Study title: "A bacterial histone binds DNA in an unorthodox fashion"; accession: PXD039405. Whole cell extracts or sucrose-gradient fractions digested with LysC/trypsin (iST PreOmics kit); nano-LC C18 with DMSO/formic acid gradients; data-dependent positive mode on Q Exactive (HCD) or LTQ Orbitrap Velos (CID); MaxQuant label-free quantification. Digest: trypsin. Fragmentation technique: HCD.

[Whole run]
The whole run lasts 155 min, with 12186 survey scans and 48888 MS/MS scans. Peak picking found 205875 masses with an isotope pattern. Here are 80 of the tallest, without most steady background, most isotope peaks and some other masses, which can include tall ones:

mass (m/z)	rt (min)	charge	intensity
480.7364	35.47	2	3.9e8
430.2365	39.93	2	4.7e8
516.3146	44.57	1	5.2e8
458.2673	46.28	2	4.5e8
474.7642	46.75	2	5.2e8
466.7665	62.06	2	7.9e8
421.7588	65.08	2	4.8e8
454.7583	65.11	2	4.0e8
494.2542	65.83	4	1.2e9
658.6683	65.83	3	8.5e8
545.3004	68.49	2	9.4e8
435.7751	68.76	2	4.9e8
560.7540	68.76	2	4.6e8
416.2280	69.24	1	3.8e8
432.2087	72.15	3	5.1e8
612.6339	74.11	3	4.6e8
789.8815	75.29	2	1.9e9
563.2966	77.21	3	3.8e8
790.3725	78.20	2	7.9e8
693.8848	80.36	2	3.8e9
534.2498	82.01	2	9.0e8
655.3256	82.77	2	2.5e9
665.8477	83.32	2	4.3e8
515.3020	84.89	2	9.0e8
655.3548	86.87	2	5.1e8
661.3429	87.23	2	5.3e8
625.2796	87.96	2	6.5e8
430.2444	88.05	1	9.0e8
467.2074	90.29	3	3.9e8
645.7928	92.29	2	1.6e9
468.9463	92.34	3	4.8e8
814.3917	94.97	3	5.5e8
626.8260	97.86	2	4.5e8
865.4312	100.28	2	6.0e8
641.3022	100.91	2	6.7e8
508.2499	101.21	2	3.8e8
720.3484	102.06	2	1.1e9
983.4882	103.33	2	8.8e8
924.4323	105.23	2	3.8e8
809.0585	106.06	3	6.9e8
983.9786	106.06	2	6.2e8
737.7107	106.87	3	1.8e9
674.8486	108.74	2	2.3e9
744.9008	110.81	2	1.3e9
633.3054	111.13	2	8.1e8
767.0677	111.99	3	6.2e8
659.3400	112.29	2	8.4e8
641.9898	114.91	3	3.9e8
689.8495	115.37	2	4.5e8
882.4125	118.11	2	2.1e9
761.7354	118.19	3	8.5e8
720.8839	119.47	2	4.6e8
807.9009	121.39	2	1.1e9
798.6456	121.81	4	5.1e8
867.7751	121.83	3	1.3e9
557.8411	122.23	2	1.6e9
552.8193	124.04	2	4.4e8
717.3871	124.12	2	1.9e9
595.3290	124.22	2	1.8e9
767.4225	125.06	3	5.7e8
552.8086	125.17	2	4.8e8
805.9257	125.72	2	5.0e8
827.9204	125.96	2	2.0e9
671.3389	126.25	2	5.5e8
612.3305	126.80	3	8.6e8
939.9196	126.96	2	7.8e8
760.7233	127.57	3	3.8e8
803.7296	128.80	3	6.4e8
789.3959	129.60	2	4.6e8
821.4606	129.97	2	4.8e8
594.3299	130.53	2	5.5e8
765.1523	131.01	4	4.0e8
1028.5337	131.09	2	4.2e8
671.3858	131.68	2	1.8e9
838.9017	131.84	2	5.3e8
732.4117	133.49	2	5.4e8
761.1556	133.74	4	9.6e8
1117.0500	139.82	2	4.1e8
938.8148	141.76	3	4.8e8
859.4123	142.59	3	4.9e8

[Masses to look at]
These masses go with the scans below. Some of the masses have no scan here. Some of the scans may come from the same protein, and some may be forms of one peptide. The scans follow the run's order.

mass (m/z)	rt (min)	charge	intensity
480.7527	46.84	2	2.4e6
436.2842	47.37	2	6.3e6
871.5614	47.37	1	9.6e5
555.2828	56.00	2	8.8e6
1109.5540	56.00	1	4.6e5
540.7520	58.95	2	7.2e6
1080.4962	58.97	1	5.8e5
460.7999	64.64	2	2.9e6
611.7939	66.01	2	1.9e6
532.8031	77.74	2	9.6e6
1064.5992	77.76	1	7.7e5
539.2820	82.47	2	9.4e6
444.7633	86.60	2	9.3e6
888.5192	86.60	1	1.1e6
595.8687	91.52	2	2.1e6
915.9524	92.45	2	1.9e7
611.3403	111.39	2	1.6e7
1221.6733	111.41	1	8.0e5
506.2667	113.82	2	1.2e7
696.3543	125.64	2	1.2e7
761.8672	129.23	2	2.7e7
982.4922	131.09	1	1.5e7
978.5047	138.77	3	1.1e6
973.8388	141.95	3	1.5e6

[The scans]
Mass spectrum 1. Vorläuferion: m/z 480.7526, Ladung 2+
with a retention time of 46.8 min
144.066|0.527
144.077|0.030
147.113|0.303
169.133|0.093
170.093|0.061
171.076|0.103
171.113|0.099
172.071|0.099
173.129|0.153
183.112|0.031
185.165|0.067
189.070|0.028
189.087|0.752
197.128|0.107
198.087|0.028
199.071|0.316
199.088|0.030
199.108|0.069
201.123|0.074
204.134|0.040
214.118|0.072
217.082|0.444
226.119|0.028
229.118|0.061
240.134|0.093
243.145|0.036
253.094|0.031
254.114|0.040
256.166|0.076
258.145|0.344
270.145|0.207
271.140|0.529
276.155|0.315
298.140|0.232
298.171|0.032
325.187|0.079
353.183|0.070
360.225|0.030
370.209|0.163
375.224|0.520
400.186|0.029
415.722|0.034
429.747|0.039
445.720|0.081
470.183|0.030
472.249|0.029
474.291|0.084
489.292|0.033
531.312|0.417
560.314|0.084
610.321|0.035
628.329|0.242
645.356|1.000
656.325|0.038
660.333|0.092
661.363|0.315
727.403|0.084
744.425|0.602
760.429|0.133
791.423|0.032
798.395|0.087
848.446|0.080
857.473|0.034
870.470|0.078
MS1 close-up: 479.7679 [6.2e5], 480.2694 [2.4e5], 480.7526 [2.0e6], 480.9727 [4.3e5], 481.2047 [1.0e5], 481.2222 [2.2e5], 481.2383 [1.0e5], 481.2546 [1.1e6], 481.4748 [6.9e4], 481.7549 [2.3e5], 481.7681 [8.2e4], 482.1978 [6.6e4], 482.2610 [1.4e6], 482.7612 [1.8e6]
Rank 1: DTVNGVVEK (firm)
Ion assignments:
144.066|0.527 "?"
144.077|0.030 "NG-28 internal"
147.113|0.303 "y1"
169.133|0.093 "?"
170.093|0.061 "?"
171.076|0.103 "?"
171.113|0.099 "?"
172.071|0.099 "NG internal"
173.129|0.153 "TV-28 internal"
183.112|0.031 "TV-18 internal"
185.165|0.067 "?"
189.070|0.028 "?"
189.087|0.752 "a2"
197.128|0.107 "?"
198.087|0.028 "?"
199.071|0.316 "b2-18"
199.088|0.030 "?"
199.108|0.069 "?"
201.123|0.074 "TV internal"
204.134|0.040 "?"
214.118|0.072 "VN internal"
217.082|0.444 "b2"
226.119|0.028 "?"
229.118|0.061 "VE internal"
240.134|0.093 "?"
243.145|0.036 "?"
253.094|0.031 "?"
254.114|0.040 "?"
256.166|0.076 "GVV internal"
258.145|0.344 "y2-18"
270.145|0.207 "?"
271.140|0.529 "VNG internal"
276.155|0.315 "y2"
298.140|0.232 "b3-18"
298.171|0.032 "?"
325.187|0.079 "?"
353.183|0.070 "?"
360.225|0.030 "?"
370.209|0.163 "VNGV internal"
375.224|0.520 "y3"
400.186|0.029 "?"
415.722|0.034 "?"
429.747|0.039 "?"
445.720|0.081 "?"
470.183|0.030 "b5-17"
472.249|0.029 "?"
474.291|0.084 "y4"
489.292|0.033 "?"
531.312|0.417 "y5"
560.314|0.084 "?"
610.321|0.035 "?"
628.329|0.242 "y6-17"
645.356|1.000 "y6"
656.325|0.038 "?"
660.333|0.092 "?"
661.363|0.315 "?"
727.403|0.084 "y7-17"
744.425|0.602 "y7"
760.429|0.133 "?"
791.423|0.032 "?"
798.395|0.087 "?"
848.446|0.080 "?"
857.473|0.034 "?"
870.470|0.078 "?"

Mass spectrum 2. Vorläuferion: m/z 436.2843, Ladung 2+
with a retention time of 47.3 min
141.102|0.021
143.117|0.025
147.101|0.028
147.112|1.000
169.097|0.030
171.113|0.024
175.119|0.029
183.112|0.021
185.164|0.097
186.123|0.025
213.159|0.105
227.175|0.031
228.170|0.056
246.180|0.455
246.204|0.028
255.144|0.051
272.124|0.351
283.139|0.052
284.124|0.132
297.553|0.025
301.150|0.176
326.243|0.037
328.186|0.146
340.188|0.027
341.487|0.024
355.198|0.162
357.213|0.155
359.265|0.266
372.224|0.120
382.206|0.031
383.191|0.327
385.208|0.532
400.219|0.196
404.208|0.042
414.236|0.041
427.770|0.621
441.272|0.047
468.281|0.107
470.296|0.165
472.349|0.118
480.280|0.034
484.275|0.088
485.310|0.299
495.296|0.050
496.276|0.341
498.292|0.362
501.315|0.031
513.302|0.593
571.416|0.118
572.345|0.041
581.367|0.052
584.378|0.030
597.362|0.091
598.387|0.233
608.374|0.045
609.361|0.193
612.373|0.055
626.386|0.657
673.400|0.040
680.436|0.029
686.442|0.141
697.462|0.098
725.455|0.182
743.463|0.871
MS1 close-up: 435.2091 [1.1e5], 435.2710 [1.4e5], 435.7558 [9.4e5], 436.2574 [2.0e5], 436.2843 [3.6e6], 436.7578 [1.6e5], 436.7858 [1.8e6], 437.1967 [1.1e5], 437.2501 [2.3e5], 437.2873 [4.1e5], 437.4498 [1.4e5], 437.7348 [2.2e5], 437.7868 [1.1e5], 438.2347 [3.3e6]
Rank 1: KGDVILVK (firm)
Ion assignments:
141.102|0.021 "?"
143.117|0.025 "?"
147.101|0.028 "?"
147.112|1.000 "y1"
169.097|0.030 "b2-17"
171.113|0.024 "?"
175.119|0.029 "?"
183.112|0.021 "?"
185.164|0.097 "VI-28 internal"
186.123|0.025 "b2"
213.159|0.105 "VI internal"
227.175|0.031 "IL internal"
228.170|0.056 "y2-18"
246.180|0.455 "y2"
246.204|0.028 "?"
255.144|0.051 "?"
272.124|0.351 "GDV internal"
283.139|0.052 "b3-18"
284.124|0.132 "b3-17"
297.553|0.025 "?"
301.150|0.176 "b3"
326.243|0.037 "VIL internal"
328.186|0.146 "DVI internal"
340.188|0.027 "?"
341.487|0.024 "?"
355.198|0.162 "?"
357.213|0.155 "?"
359.265|0.266 "y3"
372.224|0.120 "a4"
382.206|0.031 "b4-18"
383.191|0.327 "b4-17"
385.208|0.532 "GDVI internal"
400.219|0.196 "b4"
404.208|0.042 "?"
414.236|0.041 "?"
427.770|0.621 "prec-17(2+)"
441.272|0.047 "DVIL internal"
468.281|0.107 "?"
470.296|0.165 "?"
472.349|0.118 "y4"
480.280|0.034 "?"
484.275|0.088 "?"
485.310|0.299 "a5"
495.296|0.050 "b5-18"
496.276|0.341 "b5-17"
498.292|0.362 "?"
501.315|0.031 "?"
513.302|0.593 "b5"
571.416|0.118 "y5"
572.345|0.041 "?"
581.367|0.052 "?"
584.378|0.030 "?"
597.362|0.091 "?"
598.387|0.233 "a6"
608.374|0.045 "b6-18"
609.361|0.193 "b6-17"
612.373|0.055 "?"
626.386|0.657 "b6"
673.400|0.040 "?"
680.436|0.029 "?"
686.442|0.141 "y6"
697.462|0.098 "a7"
725.455|0.182 "b7"
743.463|0.871 "y7"

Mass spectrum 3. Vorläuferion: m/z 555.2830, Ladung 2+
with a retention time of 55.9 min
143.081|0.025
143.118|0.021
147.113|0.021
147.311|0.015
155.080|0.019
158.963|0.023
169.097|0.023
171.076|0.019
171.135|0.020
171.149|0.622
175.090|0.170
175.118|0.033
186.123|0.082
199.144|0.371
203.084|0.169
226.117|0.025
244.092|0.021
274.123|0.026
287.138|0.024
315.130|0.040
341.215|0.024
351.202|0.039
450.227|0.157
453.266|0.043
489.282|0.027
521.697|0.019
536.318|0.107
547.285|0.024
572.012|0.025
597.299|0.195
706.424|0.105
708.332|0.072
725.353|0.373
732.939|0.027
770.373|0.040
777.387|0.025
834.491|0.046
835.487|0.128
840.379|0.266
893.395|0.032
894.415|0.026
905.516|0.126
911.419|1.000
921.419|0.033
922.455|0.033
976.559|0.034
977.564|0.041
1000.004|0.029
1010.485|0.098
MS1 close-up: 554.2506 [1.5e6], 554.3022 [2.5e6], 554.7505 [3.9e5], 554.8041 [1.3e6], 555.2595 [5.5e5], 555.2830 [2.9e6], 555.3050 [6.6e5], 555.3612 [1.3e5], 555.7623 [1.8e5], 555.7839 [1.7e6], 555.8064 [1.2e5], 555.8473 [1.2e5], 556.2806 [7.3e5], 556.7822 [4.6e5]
Rank 1: VVADQFSSTR (firm)
Ion assignments:
143.081|0.025 "?"
143.118|0.021 "?"
147.113|0.021 "?"
147.311|0.015 "?"
155.080|0.019 "?"
158.963|0.023 "?"
169.097|0.023 "?"
171.076|0.019 "?"
171.135|0.020 "?"
171.149|0.622 "a2"
175.090|0.170 "?"
175.118|0.033 "y1"
186.123|0.082 "?"
199.144|0.371 "b2"
203.084|0.169 "?"
226.117|0.025 "?"
244.092|0.021 "DQ internal"
274.123|0.026 "?"
287.138|0.024 "?"
315.130|0.040 "ADQ internal"
341.215|0.024 "?"
351.202|0.039 "?"
450.227|0.157 "y4"
453.266|0.043 "?"
489.282|0.027 "?"
521.697|0.019 "?"
536.318|0.107 "?"
547.285|0.024 "?"
572.012|0.025 "?"
597.299|0.195 "y5"
706.424|0.105 "?"
708.332|0.072 "y6-17"
725.353|0.373 "y6"
732.939|0.027 "?"
770.373|0.040 "?"
777.387|0.025 "?"
834.491|0.046 "?"
835.487|0.128 "?"
840.379|0.266 "y7"
893.395|0.032 "y8-18"
894.415|0.026 "?"
905.516|0.126 "?"
911.419|1.000 "y8"
921.419|0.033 "?"
922.455|0.033 "?"
976.559|0.034 "?"
977.564|0.041 "?"
1000.004|0.029 "?"
1010.485|0.098 "y9"

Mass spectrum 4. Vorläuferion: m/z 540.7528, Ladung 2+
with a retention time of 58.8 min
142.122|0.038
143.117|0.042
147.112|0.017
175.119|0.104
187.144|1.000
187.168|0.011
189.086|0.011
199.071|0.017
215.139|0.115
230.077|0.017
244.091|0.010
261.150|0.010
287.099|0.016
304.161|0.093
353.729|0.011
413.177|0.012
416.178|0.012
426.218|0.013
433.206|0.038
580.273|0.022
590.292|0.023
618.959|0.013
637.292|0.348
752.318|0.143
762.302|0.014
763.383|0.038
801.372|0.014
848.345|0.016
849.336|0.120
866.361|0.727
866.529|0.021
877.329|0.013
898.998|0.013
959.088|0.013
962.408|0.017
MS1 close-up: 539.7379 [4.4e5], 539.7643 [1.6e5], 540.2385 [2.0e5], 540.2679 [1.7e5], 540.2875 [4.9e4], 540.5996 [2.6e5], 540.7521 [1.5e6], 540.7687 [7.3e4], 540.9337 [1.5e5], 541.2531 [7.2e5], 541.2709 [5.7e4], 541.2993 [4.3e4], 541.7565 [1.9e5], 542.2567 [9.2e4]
Rank 1: TINDGFEER (firm)
Ion assignments:
142.122|0.038 "?"
143.117|0.042 "?"
147.112|0.017 "?"
175.119|0.104 "y1"
187.144|1.000 "a2"
187.168|0.011 "?"
189.086|0.011 "?"
199.071|0.017 "?"
215.139|0.115 "b2"
230.077|0.017 "ND internal"
244.091|0.010 "?"
261.150|0.010 "?"
287.099|0.016 "NDG internal"
304.161|0.093 "y2"
353.729|0.011 "?"
413.177|0.012 "?"
416.178|0.012 "y3-17"
426.218|0.013 "?"
433.206|0.038 "y3"
580.273|0.022 "y4"
590.292|0.023 "?"
618.959|0.013 "?"
637.292|0.348 "y5"
752.318|0.143 "y6"
762.302|0.014 "?"
763.383|0.038 "?"
801.372|0.014 "?"
848.345|0.016 "y7-18"
849.336|0.120 "y7-17"
866.361|0.727 "y7"
866.529|0.021 "?"
877.329|0.013 "?"
898.998|0.013 "?"
959.088|0.013 "?"
962.408|0.017 "?"

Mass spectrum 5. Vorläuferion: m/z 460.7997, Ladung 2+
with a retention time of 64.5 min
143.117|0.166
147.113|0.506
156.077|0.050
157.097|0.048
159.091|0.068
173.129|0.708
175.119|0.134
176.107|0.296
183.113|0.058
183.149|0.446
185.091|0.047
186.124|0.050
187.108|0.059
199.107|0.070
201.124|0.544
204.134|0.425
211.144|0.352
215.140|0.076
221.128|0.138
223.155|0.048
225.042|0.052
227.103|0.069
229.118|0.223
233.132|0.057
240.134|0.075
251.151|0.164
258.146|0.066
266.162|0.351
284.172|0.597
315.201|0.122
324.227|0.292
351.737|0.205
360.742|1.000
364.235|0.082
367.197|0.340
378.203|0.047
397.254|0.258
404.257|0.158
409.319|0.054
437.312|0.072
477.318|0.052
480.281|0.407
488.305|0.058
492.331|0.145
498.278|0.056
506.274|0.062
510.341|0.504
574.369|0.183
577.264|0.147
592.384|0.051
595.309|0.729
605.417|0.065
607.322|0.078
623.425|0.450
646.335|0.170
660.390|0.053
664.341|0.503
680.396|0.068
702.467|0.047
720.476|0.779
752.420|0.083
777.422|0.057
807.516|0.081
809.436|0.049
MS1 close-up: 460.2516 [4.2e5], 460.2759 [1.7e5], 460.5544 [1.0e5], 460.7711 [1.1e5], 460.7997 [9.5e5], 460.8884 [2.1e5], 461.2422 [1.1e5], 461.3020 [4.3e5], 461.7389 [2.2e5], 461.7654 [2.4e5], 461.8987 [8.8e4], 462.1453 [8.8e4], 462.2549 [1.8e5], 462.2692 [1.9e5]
Rank 1: LSPLLIHK (tentative) / ISPLLIHK (tentative)
Ion assignments, assuming the first:
143.117|0.166 "?"
147.113|0.506 "y1"
156.077|0.050 "?"
157.097|0.048 "SP-28 internal"
159.091|0.068 "?"
173.129|0.708 "a2"
175.119|0.134 "?"
176.107|0.296 "?"
183.113|0.058 "b2-18"
183.149|0.446 "PL-28 internal"
185.091|0.047 "SP internal"
186.124|0.050 "?"
187.108|0.059 "?"
199.107|0.070 "?"
201.124|0.544 "b2"
204.134|0.425 "?"
211.144|0.352 "PL internal"
215.140|0.076 "?"
221.128|0.138 "?"
223.155|0.048 "IH-28 internal"
225.042|0.052 "?"
227.103|0.069 "?"
229.118|0.223 "?"
233.132|0.057 "?"
240.134|0.075 "?"
251.151|0.164 "IH internal"
258.146|0.066 "?"
266.162|0.351 "y2-18"
284.172|0.597 "y2"
315.201|0.122 "?"
324.227|0.292 "PLL internal"
351.737|0.205 "?"
360.742|1.000 "y6(2+)"
364.235|0.082 "LIH internal"
367.197|0.340 "?"
378.203|0.047 "?"
397.254|0.258 "y3"
404.257|0.158 "y7(2+)"
409.319|0.054 "?"
437.312|0.072 "PLLI internal"
477.318|0.052 "LLIH internal"
480.281|0.407 "?"
488.305|0.058 "?"
492.331|0.145 "y4-18"
498.278|0.056 "?"
506.274|0.062 "?"
510.341|0.504 "y4"
574.369|0.183 "PLLIH internal"
577.264|0.147 "?"
592.384|0.051 "?"
595.309|0.729 "?"
605.417|0.065 "?"
607.322|0.078 "?"
623.425|0.450 "y5"
646.335|0.170 "?"
660.390|0.053 "?"
664.341|0.503 "?"
680.396|0.068 "?"
702.467|0.047 "?"
720.476|0.779 "y6"
752.420|0.083 "?"
777.422|0.057 "?"
807.516|0.081 "y7"
809.436|0.049 "?"

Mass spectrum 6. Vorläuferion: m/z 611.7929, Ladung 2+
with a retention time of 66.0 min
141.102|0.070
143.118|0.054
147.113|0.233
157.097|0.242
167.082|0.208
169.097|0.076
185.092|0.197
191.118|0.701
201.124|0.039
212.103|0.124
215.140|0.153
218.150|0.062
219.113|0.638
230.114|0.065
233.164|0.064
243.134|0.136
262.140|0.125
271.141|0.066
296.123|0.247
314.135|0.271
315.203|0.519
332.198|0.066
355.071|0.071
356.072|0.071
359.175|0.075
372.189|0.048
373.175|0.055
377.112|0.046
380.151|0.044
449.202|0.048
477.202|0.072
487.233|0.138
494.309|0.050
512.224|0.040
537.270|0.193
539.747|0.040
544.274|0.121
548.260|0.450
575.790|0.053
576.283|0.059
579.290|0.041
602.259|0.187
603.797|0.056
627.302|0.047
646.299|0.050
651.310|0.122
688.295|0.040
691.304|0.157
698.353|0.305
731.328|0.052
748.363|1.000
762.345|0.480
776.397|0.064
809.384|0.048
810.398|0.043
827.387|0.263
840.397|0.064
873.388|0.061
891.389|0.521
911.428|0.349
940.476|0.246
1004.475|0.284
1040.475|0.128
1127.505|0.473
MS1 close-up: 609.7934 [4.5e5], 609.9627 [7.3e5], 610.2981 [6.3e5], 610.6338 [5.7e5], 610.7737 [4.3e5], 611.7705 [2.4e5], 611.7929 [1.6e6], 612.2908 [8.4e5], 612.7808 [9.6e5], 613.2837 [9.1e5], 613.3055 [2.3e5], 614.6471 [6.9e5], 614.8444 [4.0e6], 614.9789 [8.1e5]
Rank 1: AFLEAM(ox)NDPAK (firm)
Ion assignments:
141.102|0.070 "?"
143.118|0.054 "?"
147.113|0.233 "y1"
157.097|0.242 "?"
167.082|0.208 "?"
169.097|0.076 "?"
185.092|0.197 "?"
191.118|0.701 "a2"
201.124|0.039 "y2-17"
212.103|0.124 "?"
215.140|0.153 "?"
218.150|0.062 "y2"
219.113|0.638 "b2"
230.114|0.065 "?"
233.164|0.064 "?"
243.134|0.136 "?"
262.140|0.125 "?"
271.141|0.066 "?"
296.123|0.247 "?"
314.135|0.271 "?"
315.203|0.519 "y3"
332.198|0.066 "b3"
355.071|0.071 "?"
356.072|0.071 "?"
359.175|0.075 "?"
372.189|0.048 "?"
373.175|0.055 "?"
377.112|0.046 "M(ox)ND internal"
380.151|0.044 "?"
449.202|0.048 "?"
477.202|0.072 "?"
487.233|0.138 "?"
494.309|0.050 "?"
512.224|0.040 "?"
537.270|0.193 "?"
539.747|0.040 "?"
544.274|0.121 "y5"
548.260|0.450 "?"
575.790|0.053 "?"
576.283|0.059 "?"
579.290|0.041 "?"
602.259|0.187 "?"
603.797|0.056 "?"
627.302|0.047 "?"
646.299|0.050 "?"
651.310|0.122 "?"
688.295|0.040 "?"
691.304|0.157 "y6"
698.353|0.305 "?"
731.328|0.052 "?"
748.363|1.000 "?"
762.345|0.480 "y7"
776.397|0.064 "?"
809.384|0.048 "?"
810.398|0.043 "?"
827.387|0.263 "y8-64"
840.397|0.064 "?"
873.388|0.061 "?"
891.389|0.521 "y8"
911.428|0.349 "?"
940.476|0.246 "y9-64"
1004.475|0.284 "y9"
1040.475|0.128 "?"
1127.505|0.473 "?"

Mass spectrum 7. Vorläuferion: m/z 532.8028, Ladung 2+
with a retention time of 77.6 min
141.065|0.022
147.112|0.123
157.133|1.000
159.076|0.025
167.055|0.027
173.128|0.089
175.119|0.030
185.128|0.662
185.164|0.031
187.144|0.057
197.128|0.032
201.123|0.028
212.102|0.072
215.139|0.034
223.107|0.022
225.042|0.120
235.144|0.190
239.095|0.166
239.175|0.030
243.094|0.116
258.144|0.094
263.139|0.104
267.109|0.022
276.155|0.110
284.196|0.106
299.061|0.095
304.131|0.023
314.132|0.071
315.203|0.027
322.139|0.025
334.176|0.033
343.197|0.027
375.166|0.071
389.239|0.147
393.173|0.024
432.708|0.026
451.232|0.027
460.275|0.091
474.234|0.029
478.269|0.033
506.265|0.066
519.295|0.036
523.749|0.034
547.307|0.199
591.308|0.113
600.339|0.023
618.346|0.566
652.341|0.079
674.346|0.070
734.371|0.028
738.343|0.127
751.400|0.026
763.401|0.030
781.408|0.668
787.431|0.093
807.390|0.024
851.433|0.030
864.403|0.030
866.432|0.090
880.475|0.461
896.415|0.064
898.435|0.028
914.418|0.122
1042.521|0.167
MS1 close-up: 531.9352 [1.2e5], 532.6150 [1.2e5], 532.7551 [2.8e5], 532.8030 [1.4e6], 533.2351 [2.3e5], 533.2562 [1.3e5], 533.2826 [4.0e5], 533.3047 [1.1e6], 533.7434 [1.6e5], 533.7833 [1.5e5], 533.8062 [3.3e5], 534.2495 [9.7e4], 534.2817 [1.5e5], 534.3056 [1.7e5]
Rank 1: AIVYASALEK (firm)
Ion assignments:
141.065|0.022 "AS-18 internal"
147.112|0.123 "y1"
157.133|1.000 "a2"
159.076|0.025 "AS internal"
167.055|0.027 "?"
173.128|0.089 "?"
175.119|0.030 "?"
185.128|0.662 "b2"
185.164|0.031 "?"
187.144|0.057 "?"
197.128|0.032 "?"
201.123|0.028 "?"
212.102|0.072 "?"
215.139|0.034 "?"
223.107|0.022 "?"
225.042|0.120 "?"
235.144|0.190 "VY-28 internal"
239.095|0.166 "?"
239.175|0.030 "?"
243.094|0.116 "?"
258.144|0.094 "y2-18"
263.139|0.104 "VY internal"
267.109|0.022 "?"
276.155|0.110 "y2"
284.196|0.106 "b3"
299.061|0.095 "?"
304.131|0.023 "YAS-18 internal"
314.132|0.071 "?"
315.203|0.027 "?"
322.139|0.025 "YAS internal"
334.176|0.033 "VYA internal"
343.197|0.027 "ASAL internal"
375.166|0.071 "?"
389.239|0.147 "y3"
393.173|0.024 "YASA internal"
432.708|0.026 "?"
451.232|0.027 "?"
460.275|0.091 "y4"
474.234|0.029 "?"
478.269|0.033 "?"
506.265|0.066 "?"
519.295|0.036 "?"
523.749|0.034 "?"
547.307|0.199 "y5"
591.308|0.113 "?"
600.339|0.023 "y6-18"
618.346|0.566 "y6"
652.341|0.079 "?"
674.346|0.070 "?"
734.371|0.028 "?"
738.343|0.127 "?"
751.400|0.026 "?"
763.401|0.030 "y7-18"
781.408|0.668 "y7"
787.431|0.093 "?"
807.390|0.024 "?"
851.433|0.030 "?"
864.403|0.030 "?"
866.432|0.090 "?"
880.475|0.461 "y8"
896.415|0.064 "?"
898.435|0.028 "?"
914.418|0.122 "?"
1042.521|0.167 "?"

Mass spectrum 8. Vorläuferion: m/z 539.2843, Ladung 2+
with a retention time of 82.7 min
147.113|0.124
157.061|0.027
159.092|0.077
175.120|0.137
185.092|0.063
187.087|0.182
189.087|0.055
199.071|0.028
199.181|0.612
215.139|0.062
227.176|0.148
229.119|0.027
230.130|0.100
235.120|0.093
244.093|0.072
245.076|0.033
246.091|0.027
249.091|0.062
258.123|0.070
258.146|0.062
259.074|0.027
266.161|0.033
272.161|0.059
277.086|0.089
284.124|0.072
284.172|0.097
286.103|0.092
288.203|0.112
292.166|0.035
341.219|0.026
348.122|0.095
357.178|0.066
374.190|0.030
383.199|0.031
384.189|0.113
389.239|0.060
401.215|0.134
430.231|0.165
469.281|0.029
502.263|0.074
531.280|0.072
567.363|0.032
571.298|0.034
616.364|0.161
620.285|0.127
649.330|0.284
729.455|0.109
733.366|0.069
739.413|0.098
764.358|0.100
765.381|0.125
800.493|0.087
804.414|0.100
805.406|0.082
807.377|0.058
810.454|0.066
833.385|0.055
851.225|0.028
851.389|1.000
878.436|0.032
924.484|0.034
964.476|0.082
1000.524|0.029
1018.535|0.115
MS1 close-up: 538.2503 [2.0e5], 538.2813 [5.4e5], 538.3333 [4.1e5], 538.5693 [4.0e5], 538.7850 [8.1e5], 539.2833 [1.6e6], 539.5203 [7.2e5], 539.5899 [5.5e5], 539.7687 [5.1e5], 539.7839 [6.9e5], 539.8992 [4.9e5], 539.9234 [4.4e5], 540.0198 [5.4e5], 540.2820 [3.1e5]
Rank 1: LISDFTPER (firm)
Ion assignments:
147.113|0.124 "?"
157.061|0.027 "?"
159.092|0.077 "?"
175.120|0.137 "y1"
185.092|0.063 "?"
187.087|0.182 "?"
189.087|0.055 "?"
199.071|0.028 "?"
199.181|0.612 "a2"
215.139|0.062 "?"
227.176|0.148 "b2"
229.119|0.027 "?"
230.130|0.100 "?"
235.120|0.093 "?"
244.093|0.072 "?"
245.076|0.033 "?"
246.091|0.027 "?"
249.091|0.062 "?"
258.123|0.070 "?"
258.146|0.062 "?"
259.074|0.027 "?"
266.161|0.033 "?"
272.161|0.059 "?"
277.086|0.089 "?"
284.124|0.072 "?"
284.172|0.097 "?"
286.103|0.092 "?"
288.203|0.112 "?"
292.166|0.035 "?"
341.219|0.026 "?"
348.122|0.095 "?"
357.178|0.066 "?"
374.190|0.030 "?"
383.199|0.031 "?"
384.189|0.113 "y3-17"
389.239|0.060 "?"
401.215|0.134 "y3"
430.231|0.165 "?"
469.281|0.029 "?"
502.263|0.074 "y4"
531.280|0.072 "?"
567.363|0.032 "?"
571.298|0.034 "?"
616.364|0.161 "?"
620.285|0.127 "?"
649.330|0.284 "y5"
729.455|0.109 "?"
733.366|0.069 "?"
739.413|0.098 "?"
764.358|0.100 "y6"
765.381|0.125 "?"
800.493|0.087 "?"
804.414|0.100 "?"
805.406|0.082 "?"
807.377|0.058 "?"
810.454|0.066 "?"
833.385|0.055 "y7-18"
851.225|0.028 "?"
851.389|1.000 "y7"
878.436|0.032 "?"
924.484|0.034 "?"
964.476|0.082 "y8"
1000.524|0.029 "?"
1018.535|0.115 "?"

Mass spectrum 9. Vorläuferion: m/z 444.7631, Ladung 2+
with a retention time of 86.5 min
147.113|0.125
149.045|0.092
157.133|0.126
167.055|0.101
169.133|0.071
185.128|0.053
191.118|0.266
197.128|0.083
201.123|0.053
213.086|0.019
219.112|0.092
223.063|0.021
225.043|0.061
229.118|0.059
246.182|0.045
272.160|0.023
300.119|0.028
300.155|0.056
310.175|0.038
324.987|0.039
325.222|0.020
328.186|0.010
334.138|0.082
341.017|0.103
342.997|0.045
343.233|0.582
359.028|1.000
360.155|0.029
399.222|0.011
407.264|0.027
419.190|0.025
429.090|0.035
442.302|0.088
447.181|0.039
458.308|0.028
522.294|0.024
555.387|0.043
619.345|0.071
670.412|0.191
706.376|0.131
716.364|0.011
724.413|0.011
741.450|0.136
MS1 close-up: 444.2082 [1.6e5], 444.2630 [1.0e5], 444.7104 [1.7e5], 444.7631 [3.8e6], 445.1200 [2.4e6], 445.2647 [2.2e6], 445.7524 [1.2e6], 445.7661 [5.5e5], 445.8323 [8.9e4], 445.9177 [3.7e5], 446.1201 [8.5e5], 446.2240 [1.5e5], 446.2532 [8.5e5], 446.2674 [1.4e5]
Rank 1: FADIVPVK (firm)
Ion assignments:
147.113|0.125 "y1"
149.045|0.092 "?"
157.133|0.126 "?"
167.055|0.101 "?"
169.133|0.071 "?"
185.128|0.053 "?"
191.118|0.266 "a2"
197.128|0.083 "?"
201.123|0.053 "?"
213.086|0.019 "?"
219.112|0.092 "b2"
223.063|0.021 "?"
225.043|0.061 "?"
229.118|0.059 "?"
246.182|0.045 "y2"
272.160|0.023 "?"
300.119|0.028 "?"
300.155|0.056 "ADI internal"
310.175|0.038 "?"
324.987|0.039 "?"
325.222|0.020 "y3-18"
328.186|0.010 "DIV internal"
334.138|0.082 "b3"
341.017|0.103 "?"
342.997|0.045 "?"
343.233|0.582 "y3"
359.028|1.000 "?"
360.155|0.029 "?"
399.222|0.011 "ADIV internal"
407.264|0.027 "?"
419.190|0.025 "?"
429.090|0.035 "?"
442.302|0.088 "y4"
447.181|0.039 "?"
458.308|0.028 "?"
522.294|0.024 "?"
555.387|0.043 "y5"
619.345|0.071 "?"
670.412|0.191 "y6"
706.376|0.131 "?"
716.364|0.011 "?"
724.413|0.011 "?"
741.450|0.136 "y7"

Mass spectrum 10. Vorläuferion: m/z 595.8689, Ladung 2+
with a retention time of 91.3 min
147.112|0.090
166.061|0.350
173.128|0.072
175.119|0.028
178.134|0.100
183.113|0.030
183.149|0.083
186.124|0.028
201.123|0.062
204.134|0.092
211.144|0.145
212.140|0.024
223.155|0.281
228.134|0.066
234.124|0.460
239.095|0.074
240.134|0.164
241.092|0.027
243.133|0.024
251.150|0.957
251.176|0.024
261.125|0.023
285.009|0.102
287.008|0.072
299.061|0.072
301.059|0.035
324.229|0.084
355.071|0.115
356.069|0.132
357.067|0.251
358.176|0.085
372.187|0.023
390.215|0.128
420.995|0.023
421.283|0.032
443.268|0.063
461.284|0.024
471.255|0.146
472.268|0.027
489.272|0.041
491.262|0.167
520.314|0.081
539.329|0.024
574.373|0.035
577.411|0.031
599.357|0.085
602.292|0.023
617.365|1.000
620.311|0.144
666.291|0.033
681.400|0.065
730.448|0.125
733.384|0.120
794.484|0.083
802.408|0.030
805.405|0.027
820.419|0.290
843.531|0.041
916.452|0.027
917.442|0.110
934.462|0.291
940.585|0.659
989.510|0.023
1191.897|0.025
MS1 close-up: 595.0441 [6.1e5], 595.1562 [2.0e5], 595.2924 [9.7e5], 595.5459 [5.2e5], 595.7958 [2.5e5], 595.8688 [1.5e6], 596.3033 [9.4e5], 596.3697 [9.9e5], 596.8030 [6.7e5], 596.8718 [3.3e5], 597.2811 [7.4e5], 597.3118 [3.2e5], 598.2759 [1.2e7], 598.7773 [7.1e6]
Rank 1: LHPLLPPYIK (firm)
Ion assignments:
147.112|0.090 "y1"
166.061|0.350 "?"
173.128|0.072 "?"
175.119|0.028 "?"
178.134|0.100 "?"
183.113|0.030 "?"
183.149|0.083 "PL-28 internal"
186.124|0.028 "?"
201.123|0.062 "?"
204.134|0.092 "?"
211.144|0.145 "PL internal"
212.140|0.024 "?"
223.155|0.281 "a2"
228.134|0.066 "?"
234.124|0.460 "?"
239.095|0.074 "?"
240.134|0.164 "?"
241.092|0.027 "?"
243.133|0.024 "?"
251.150|0.957 "b2"
251.176|0.024 "?"
261.125|0.023 "PY internal"
285.009|0.102 "?"
287.008|0.072 "?"
299.061|0.072 "?"
301.059|0.035 "?"
324.229|0.084 "PLL internal"
355.071|0.115 "?"
356.069|0.132 "?"
357.067|0.251 "?"
358.176|0.085 "PPY internal"
372.187|0.023 "?"
390.215|0.128 "?"
420.995|0.023 "?"
421.283|0.032 "PLLP internal"
443.268|0.063 "?"
461.284|0.024 "b4"
471.255|0.146 "?"
472.268|0.027 "?"
489.272|0.041 "?"
491.262|0.167 "?"
520.314|0.081 "y4"
539.329|0.024 "y9(2+)"
574.373|0.035 "b5"
577.411|0.031 "?"
599.357|0.085 "?"
602.292|0.023 "?"
617.365|1.000 "y5"
620.311|0.144 "?"
666.291|0.033 "?"
681.400|0.065 "PLLPPY internal"
730.448|0.125 "y6"
733.384|0.120 "?"
794.484|0.083 "?"
802.408|0.030 "?"
805.405|0.027 "?"
820.419|0.290 "?"
843.531|0.041 "y7"
916.452|0.027 "?"
917.442|0.110 "?"
934.462|0.291 "?"
940.585|0.659 "y8"
989.510|0.023 "?"
1191.897|0.025 "?"

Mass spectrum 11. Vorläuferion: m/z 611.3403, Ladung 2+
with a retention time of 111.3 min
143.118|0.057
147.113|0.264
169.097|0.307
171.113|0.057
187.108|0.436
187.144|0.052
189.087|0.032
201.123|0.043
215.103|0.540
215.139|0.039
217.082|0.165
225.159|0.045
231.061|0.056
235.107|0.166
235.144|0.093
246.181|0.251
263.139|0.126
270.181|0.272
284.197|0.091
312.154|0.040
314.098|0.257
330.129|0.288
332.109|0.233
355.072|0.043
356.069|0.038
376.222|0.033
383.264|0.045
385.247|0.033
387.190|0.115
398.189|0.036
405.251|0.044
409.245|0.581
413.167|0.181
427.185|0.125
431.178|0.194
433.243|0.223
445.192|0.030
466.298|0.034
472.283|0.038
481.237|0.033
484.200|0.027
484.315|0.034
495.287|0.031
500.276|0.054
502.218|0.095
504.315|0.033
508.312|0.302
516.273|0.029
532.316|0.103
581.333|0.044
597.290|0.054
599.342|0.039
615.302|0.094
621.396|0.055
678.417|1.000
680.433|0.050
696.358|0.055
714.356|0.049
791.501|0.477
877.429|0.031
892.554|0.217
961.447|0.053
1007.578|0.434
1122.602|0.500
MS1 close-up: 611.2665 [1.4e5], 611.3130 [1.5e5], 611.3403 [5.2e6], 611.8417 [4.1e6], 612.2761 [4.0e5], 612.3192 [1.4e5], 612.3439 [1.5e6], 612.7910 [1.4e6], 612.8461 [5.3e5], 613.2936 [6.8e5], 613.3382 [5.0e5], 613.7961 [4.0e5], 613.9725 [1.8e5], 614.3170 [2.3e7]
Rank 1: VDDTLGLVYVK (firm)
Ion assignments:
143.118|0.057 "LG-28 internal"
147.113|0.264 "y1"
169.097|0.307 "?"
171.113|0.057 "LG internal"
187.108|0.436 "a2"
187.144|0.052 "TL-28 internal"
189.087|0.032 "DT-28 internal"
201.123|0.043 "?"
215.103|0.540 "b2"
215.139|0.039 "TL internal"
217.082|0.165 "DT internal"
225.159|0.045 "?"
231.061|0.056 "DD internal"
235.107|0.166 "?"
235.144|0.093 "VY-28 internal"
246.181|0.251 "y2"
263.139|0.126 "VY internal"
270.181|0.272 "GLV internal"
284.197|0.091 "LGL internal"
312.154|0.040 "?"
314.098|0.257 "DDT-18 internal"
330.129|0.288 "b3"
332.109|0.233 "DDT internal"
355.072|0.043 "?"
356.069|0.038 "?"
376.222|0.033 "LVY internal"
383.264|0.045 "LGLV internal"
385.247|0.033 "TLGL internal"
387.190|0.115 "DTLG internal"
398.189|0.036 "?"
405.251|0.044 "?"
409.245|0.581 "y3"
413.167|0.181 "b4-18"
427.185|0.125 "?"
431.178|0.194 "b4"
433.243|0.223 "GLVY internal"
445.192|0.030 "DDTL internal"
466.298|0.034 "?"
472.283|0.038 "?"
481.237|0.033 "?"
484.200|0.027 "?"
484.315|0.034 "?"
495.287|0.031 "y9-18(2+)"
500.276|0.054 "?"
502.218|0.095 "?"
504.315|0.033 "?"
508.312|0.302 "y4"
516.273|0.029 "?"
532.316|0.103 "?"
581.333|0.044 "?"
597.290|0.054 "?"
599.342|0.039 "?"
615.302|0.094 "?"
621.396|0.055 "y5"
678.417|1.000 "y6"
680.433|0.050 "?"
696.358|0.055 "b7-18"
714.356|0.049 "?"
791.501|0.477 "y7"
877.429|0.031 "?"
892.554|0.217 "y8"
961.447|0.053 "?"
1007.578|0.434 "y9"
1122.602|0.500 "y10"

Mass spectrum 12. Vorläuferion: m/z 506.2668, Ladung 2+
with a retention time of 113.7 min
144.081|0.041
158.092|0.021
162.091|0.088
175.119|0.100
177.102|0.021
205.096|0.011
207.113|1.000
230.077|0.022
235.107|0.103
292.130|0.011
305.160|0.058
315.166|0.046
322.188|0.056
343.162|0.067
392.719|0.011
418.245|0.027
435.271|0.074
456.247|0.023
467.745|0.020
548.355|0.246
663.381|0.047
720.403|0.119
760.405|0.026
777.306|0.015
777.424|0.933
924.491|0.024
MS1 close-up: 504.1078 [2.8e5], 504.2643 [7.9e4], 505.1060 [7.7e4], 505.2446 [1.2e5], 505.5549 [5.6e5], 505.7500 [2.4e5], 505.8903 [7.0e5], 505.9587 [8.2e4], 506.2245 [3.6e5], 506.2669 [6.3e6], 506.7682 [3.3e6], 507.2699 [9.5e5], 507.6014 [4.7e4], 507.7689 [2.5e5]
Rank 1: SFGGDILFR (firm)
Ion assignments:
144.081|0.041 "?"
158.092|0.021 "y1-17"
162.091|0.088 "?"
175.119|0.100 "y1"
177.102|0.021 "FG-28 internal"
205.096|0.011 "FG internal"
207.113|1.000 "a2"
230.077|0.022 "GGD internal"
235.107|0.103 "b2"
292.130|0.011 "b3"
305.160|0.058 "y2-17"
315.166|0.046 "?"
322.188|0.056 "y2"
343.162|0.067 "GGDI internal"
392.719|0.011 "?"
418.245|0.027 "y3-17"
435.271|0.074 "y3"
456.247|0.023 "?"
467.745|0.020 "?"
548.355|0.246 "y4"
663.381|0.047 "y5"
720.403|0.119 "y6"
760.405|0.026 "y7-17"
777.306|0.015 "?"
777.424|0.933 "y7"
924.491|0.024 "y8"

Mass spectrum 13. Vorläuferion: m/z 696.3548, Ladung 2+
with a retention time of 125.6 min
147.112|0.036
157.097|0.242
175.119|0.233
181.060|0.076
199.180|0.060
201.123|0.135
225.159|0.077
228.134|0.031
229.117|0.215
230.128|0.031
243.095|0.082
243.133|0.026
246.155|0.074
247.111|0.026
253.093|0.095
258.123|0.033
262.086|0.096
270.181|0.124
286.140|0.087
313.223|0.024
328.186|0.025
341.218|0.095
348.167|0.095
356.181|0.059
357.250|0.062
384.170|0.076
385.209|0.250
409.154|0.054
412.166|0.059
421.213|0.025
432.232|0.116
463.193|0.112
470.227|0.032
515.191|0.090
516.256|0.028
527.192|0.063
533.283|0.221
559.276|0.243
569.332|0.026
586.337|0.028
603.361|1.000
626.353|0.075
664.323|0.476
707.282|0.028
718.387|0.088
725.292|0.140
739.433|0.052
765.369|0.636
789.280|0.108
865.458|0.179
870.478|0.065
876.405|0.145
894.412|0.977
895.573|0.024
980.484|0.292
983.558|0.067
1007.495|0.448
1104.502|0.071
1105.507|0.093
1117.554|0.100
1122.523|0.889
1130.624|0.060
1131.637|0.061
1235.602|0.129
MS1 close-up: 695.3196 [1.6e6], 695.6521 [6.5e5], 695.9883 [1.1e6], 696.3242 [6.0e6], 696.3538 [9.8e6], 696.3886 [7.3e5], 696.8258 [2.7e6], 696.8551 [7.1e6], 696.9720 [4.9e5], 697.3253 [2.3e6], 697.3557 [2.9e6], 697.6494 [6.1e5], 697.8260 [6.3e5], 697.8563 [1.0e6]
Rank 1: GVIDIETMTWAR (firm)
Ion assignments:
147.112|0.036 "?"
157.097|0.242 "b2"
175.119|0.233 "y1"
181.060|0.076 "?"
199.180|0.060 "?"
201.123|0.135 "ID-28 internal"
225.159|0.077 "?"
228.134|0.031 "?"
229.117|0.215 "ID internal"
230.128|0.031 "WA-28 internal"
243.095|0.082 "?"
243.133|0.026 "IE internal"
246.155|0.074 "y2"
247.111|0.026 "?"
253.093|0.095 "?"
258.123|0.033 "WA internal"
262.086|0.096 "?"
270.181|0.124 "b3"
286.140|0.087 "?"
313.223|0.024 "?"
328.186|0.025 "VID internal"
341.218|0.095 "?"
348.167|0.095 "?"
356.181|0.059 "?"
357.250|0.062 "?"
384.170|0.076 "?"
385.209|0.250 "b4"
409.154|0.054 "?"
412.166|0.059 "?"
421.213|0.025 "?"
432.232|0.116 "y3"
463.193|0.112 "?"
470.227|0.032 "?"
515.191|0.090 "?"
516.256|0.028 "y4-17"
527.192|0.063 "?"
533.283|0.221 "y4"
559.276|0.243 "?"
569.332|0.026 "?"
586.337|0.028 "?"
603.361|1.000 "?"
626.353|0.075 "?"
664.323|0.476 "y5"
707.282|0.028 "?"
718.387|0.088 "?"
725.292|0.140 "?"
739.433|0.052 "?"
765.369|0.636 "y6"
789.280|0.108 "?"
865.458|0.179 "?"
870.478|0.065 "?"
876.405|0.145 "y7-18"
894.412|0.977 "y7"
895.573|0.024 "?"
980.484|0.292 "?"
983.558|0.067 "?"
1007.495|0.448 "y8"
1104.502|0.071 "y9-18"
1105.507|0.093 "y9-17"
1117.554|0.100 "?"
1122.523|0.889 "y9"
1130.624|0.060 "?"
1131.637|0.061 "?"
1235.602|0.129 "y10"

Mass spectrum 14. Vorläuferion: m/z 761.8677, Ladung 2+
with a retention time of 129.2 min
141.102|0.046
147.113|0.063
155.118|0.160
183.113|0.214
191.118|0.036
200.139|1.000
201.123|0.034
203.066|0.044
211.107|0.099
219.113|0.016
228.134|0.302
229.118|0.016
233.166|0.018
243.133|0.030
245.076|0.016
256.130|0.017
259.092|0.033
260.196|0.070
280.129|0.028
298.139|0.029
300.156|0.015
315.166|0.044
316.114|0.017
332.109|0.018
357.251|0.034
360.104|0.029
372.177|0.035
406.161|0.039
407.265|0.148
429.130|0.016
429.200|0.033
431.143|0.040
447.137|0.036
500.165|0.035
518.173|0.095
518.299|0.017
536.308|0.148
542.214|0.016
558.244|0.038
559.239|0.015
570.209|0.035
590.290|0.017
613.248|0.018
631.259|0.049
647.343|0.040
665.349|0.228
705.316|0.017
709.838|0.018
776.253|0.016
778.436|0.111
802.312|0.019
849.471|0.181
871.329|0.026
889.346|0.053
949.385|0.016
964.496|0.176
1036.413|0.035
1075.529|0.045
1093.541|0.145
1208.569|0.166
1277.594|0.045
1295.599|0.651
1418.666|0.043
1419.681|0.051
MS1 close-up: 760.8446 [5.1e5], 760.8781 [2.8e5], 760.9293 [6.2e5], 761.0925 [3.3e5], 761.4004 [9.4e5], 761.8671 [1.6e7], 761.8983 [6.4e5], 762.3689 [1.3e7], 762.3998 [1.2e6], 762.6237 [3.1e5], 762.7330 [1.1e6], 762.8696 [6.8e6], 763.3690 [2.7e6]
Rank 1: NLSDEDAIEEFLK (firm)
Ion assignments:
141.102|0.046 "?"
147.113|0.063 "y1"
155.118|0.160 "?"
183.113|0.214 "LS-18 internal"
191.118|0.036 "?"
200.139|1.000 "a2"
201.123|0.034 "LS internal"
203.066|0.044 "SD internal"
211.107|0.099 "b2-17"
219.113|0.016 "?"
228.134|0.302 "b2"
229.118|0.016 "?"
233.166|0.018 "?"
243.133|0.030 "IE internal"
245.076|0.016 "DE internal"
256.130|0.017 "?"
259.092|0.033 "EE internal"
260.196|0.070 "y2"
280.129|0.028 "?"
298.139|0.029 "b3-17"
300.156|0.015 "DAI internal"
315.166|0.044 "b3"
316.114|0.017 "EDA internal"
332.109|0.018 "SDE internal"
357.251|0.034 "?"
360.104|0.029 "DED internal"
372.177|0.035 "IEE internal"
406.161|0.039 "EEF internal"
407.265|0.148 "y3"
429.130|0.016 "?"
429.200|0.033 "EDAI internal"
431.143|0.040 "DEDA internal"
447.137|0.036 "SDED internal"
500.165|0.035 "?"
518.173|0.095 "?"
518.299|0.017 "y4-18"
536.308|0.148 "y4"
542.214|0.016 "b5-17"
558.244|0.038 "?"
559.239|0.015 "b5"
570.209|0.035 "?"
590.290|0.017 "?"
613.248|0.018 "?"
631.259|0.049 "?"
647.343|0.040 "y5-18"
665.349|0.228 "y5"
705.316|0.017 "?"
709.838|0.018 "?"
776.253|0.016 "?"
778.436|0.111 "y6"
802.312|0.019 "?"
849.471|0.181 "y7"
871.329|0.026 "?"
889.346|0.053 "?"
949.385|0.016 "?"
964.496|0.176 "y8"
1036.413|0.035 "?"
1075.529|0.045 "y9-18"
1093.541|0.145 "y9"
1208.569|0.166 "y10"
1277.594|0.045 "y11-18"
1295.599|0.651 "y11"
1418.666|0.043 "?"
1419.681|0.051 "?"

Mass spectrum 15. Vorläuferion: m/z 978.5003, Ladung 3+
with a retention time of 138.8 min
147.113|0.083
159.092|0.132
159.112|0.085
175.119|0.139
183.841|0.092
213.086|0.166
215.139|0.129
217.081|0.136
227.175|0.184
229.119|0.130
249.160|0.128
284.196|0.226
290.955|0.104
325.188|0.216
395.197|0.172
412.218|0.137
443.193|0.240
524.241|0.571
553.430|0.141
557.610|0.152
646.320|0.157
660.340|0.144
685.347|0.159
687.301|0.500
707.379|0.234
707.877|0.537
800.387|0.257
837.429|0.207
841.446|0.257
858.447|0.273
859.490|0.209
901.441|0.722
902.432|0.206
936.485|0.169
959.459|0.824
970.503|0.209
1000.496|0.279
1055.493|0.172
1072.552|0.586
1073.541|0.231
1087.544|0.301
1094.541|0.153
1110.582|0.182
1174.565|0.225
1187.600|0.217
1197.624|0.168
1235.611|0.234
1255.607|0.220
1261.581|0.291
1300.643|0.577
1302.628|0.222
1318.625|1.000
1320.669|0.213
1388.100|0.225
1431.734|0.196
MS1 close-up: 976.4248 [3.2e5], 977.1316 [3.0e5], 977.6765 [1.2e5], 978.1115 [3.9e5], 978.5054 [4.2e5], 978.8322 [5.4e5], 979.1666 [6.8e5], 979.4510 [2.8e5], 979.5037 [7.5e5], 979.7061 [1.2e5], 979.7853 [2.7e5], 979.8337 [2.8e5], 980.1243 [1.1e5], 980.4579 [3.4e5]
Rank 1: LGIYSPLNPDFTLALGSSSVTLYEM(ox)TK (firm)
Ion assignments:
147.113|0.083 "y1"
159.092|0.132 "?"
159.112|0.085 "?"
175.119|0.139 "?"
183.841|0.092 "?"
213.086|0.166 "PD internal"
215.139|0.129 "TL internal"
217.081|0.136 "?"
227.175|0.184 "?"
229.119|0.130 "?"
249.160|0.128 "?"
284.196|0.226 "b3"
290.955|0.104 "?"
325.188|0.216 "PLN internal"
395.197|0.172 "y3"
412.218|0.137 "SPLN internal"
443.193|0.240 "?"
524.241|0.571 "y4"
553.430|0.141 "?"
557.610|0.152 "?"
646.320|0.157 "?"
660.340|0.144 "?"
685.347|0.159 "?"
687.301|0.500 "y5"
707.379|0.234 "?"
707.877|0.537 "?"
800.387|0.257 "y6"
837.429|0.207 "?"
841.446|0.257 "b8-17"
858.447|0.273 "?"
859.490|0.209 "?"
901.441|0.722 "y7"
902.432|0.206 "?"
936.485|0.169 "?"
959.459|0.824 "?"
970.503|0.209 "?"
1000.496|0.279 "y8"
1055.493|0.172 "?"
1072.552|0.586 "?"
1073.541|0.231 "?"
1087.544|0.301 "y9"
1094.541|0.153 "?"
1110.582|0.182 "?"
1174.565|0.225 "y10"
1187.600|0.217 "?"
1197.624|0.168 "?"
1235.611|0.234 "y23-17(2+)"
1255.607|0.220 "?"
1261.581|0.291 "y11"
1300.643|0.577 "b12-18"
1302.628|0.222 "?"
1318.625|1.000 "y12"
1320.669|0.213 "?"
1388.100|0.225 "?"
1431.734|0.196 "b13"

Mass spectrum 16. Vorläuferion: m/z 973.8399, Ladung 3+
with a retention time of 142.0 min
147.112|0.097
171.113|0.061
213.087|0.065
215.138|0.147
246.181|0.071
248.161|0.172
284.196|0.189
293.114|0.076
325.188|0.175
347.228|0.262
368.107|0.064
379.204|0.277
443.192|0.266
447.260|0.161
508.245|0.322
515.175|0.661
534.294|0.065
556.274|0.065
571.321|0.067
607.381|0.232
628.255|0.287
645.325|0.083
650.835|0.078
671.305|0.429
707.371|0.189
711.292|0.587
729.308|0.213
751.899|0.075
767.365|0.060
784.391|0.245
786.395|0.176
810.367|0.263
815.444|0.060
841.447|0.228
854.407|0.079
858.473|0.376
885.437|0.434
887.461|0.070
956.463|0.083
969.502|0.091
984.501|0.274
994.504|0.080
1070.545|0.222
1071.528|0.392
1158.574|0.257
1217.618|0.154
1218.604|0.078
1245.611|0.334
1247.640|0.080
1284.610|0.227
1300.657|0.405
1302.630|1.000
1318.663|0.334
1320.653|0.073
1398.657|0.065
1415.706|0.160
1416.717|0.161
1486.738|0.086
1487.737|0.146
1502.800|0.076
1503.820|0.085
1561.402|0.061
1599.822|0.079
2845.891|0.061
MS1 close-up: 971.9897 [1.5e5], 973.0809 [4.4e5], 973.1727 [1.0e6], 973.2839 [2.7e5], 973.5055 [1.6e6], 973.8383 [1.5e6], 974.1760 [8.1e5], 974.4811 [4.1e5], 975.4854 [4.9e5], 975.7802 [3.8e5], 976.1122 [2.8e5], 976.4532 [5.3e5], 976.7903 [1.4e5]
Rank 1: LGIYSPLNPDFTLALGSSSVTLYEMTK isolated at M+2 (firm)
Ion assignments:
147.112|0.097 "y1"
171.113|0.061 "b2"
213.087|0.065 "PD internal"
215.138|0.147 "TL internal"
246.181|0.071 "?"
248.161|0.172 "y2"
284.196|0.189 "b3"
293.114|0.076 "YE internal"
325.188|0.175 "PLN internal"
347.228|0.262 "?"
368.107|0.064 "?"
379.204|0.277 "y3"
443.192|0.266 "?"
447.260|0.161 "b4"
508.245|0.322 "y4"
515.175|0.661 "?"
534.294|0.065 "b5"
556.274|0.065 "?"
571.321|0.067 "?"
607.381|0.232 "?"
628.255|0.287 "?"
645.325|0.083 "PDFTLA internal"
650.835|0.078 "?"
671.305|0.429 "y5"
707.371|0.189 "?"
711.292|0.587 "?"
729.308|0.213 "?"
751.899|0.075 "?"
767.365|0.060 "y6-17"
784.391|0.245 "y6"
786.395|0.176 "?"
810.367|0.263 "?"
815.444|0.060 "?"
841.447|0.228 "b8-17"
854.407|0.079 "?"
858.473|0.376 "b8"
885.437|0.434 "y7"
887.461|0.070 "?"
956.463|0.083 "?"
969.502|0.091 "?"
984.501|0.274 "y8"
994.504|0.080 "?"
1070.545|0.222 "b10"
1071.528|0.392 "y9"
1158.574|0.257 "y10"
1217.618|0.154 "b11"
1218.604|0.078 "?"
1245.611|0.334 "y11"
1247.640|0.080 "?"
1284.610|0.227 "y12-18"
1300.657|0.405 "b12-18"
1302.630|1.000 "y12"
1318.663|0.334 "b12"
1320.653|0.073 "?"
1398.657|0.065 "y13-17"
1415.706|0.160 "y13"
1416.717|0.161 "y13 isotope"
1486.738|0.086 "y14"
1487.737|0.146 "y14 isotope"
1502.800|0.076 "b14"
1503.820|0.085 "?"
1561.402|0.061 "?"
1599.822|0.079 "y15"
2845.891|0.061 "?"

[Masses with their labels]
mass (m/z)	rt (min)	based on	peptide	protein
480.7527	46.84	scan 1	DTVNGVVEK	mrcA
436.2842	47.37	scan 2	KGDVILVK	mrcA
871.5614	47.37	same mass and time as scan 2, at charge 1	KGDVILVK	mrcA
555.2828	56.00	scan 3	VVADQFSSTR	mrcA
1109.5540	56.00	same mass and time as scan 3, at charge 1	VVADQFSSTR	mrcA
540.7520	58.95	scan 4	TINDGFEER	mrcA
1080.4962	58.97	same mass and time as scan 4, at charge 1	TINDGFEER	mrcA
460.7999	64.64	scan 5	LSPLLIHK (I or L uncertain)	mrcA
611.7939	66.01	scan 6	AFLEAM(ox)NDPAK	mrcA
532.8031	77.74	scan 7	AIVYASALEK	mrcA
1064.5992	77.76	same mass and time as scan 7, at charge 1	AIVYASALEK	mrcA
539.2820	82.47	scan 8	LISDFTPER	mrcA
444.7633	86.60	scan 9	FADIVPVK	mrcA
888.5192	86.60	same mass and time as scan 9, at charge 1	FADIVPVK	mrcA
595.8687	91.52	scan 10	LHPLLPPYIK	mrcA
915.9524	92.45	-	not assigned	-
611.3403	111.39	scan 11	VDDTLGLVYVK	mrcA
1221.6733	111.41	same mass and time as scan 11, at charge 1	VDDTLGLVYVK	mrcA
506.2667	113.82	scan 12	SFGGDILFR	mrcA
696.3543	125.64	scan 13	GVIDIETMTWAR	mrcA
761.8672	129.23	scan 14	NLSDEDAIEEFLK	mrcA
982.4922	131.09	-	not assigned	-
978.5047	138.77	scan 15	LGIYSPLNPDFTLALGSSSVTLYEM(ox)TK	mrcA
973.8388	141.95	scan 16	LGIYSPLNPDFTLALGSSSVTLYEMTK isolated at M+2	mrcA

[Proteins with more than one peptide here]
- Scans 1, 2, 3, 4, 5, 6, 7, 8, 9, 10, 11, 12, 13, 14, 15 and 16: 15 peptides of Penicillin-binding protein 1A (mrcA, Q6MRC8). These scans cover residues 327-339, 345-353, 361-368, 375-384, 387-406, 412-423, 445-462, 536-545, 586-594, 624-650, 662-669, 694-702 and 705-715 of its 898 residues.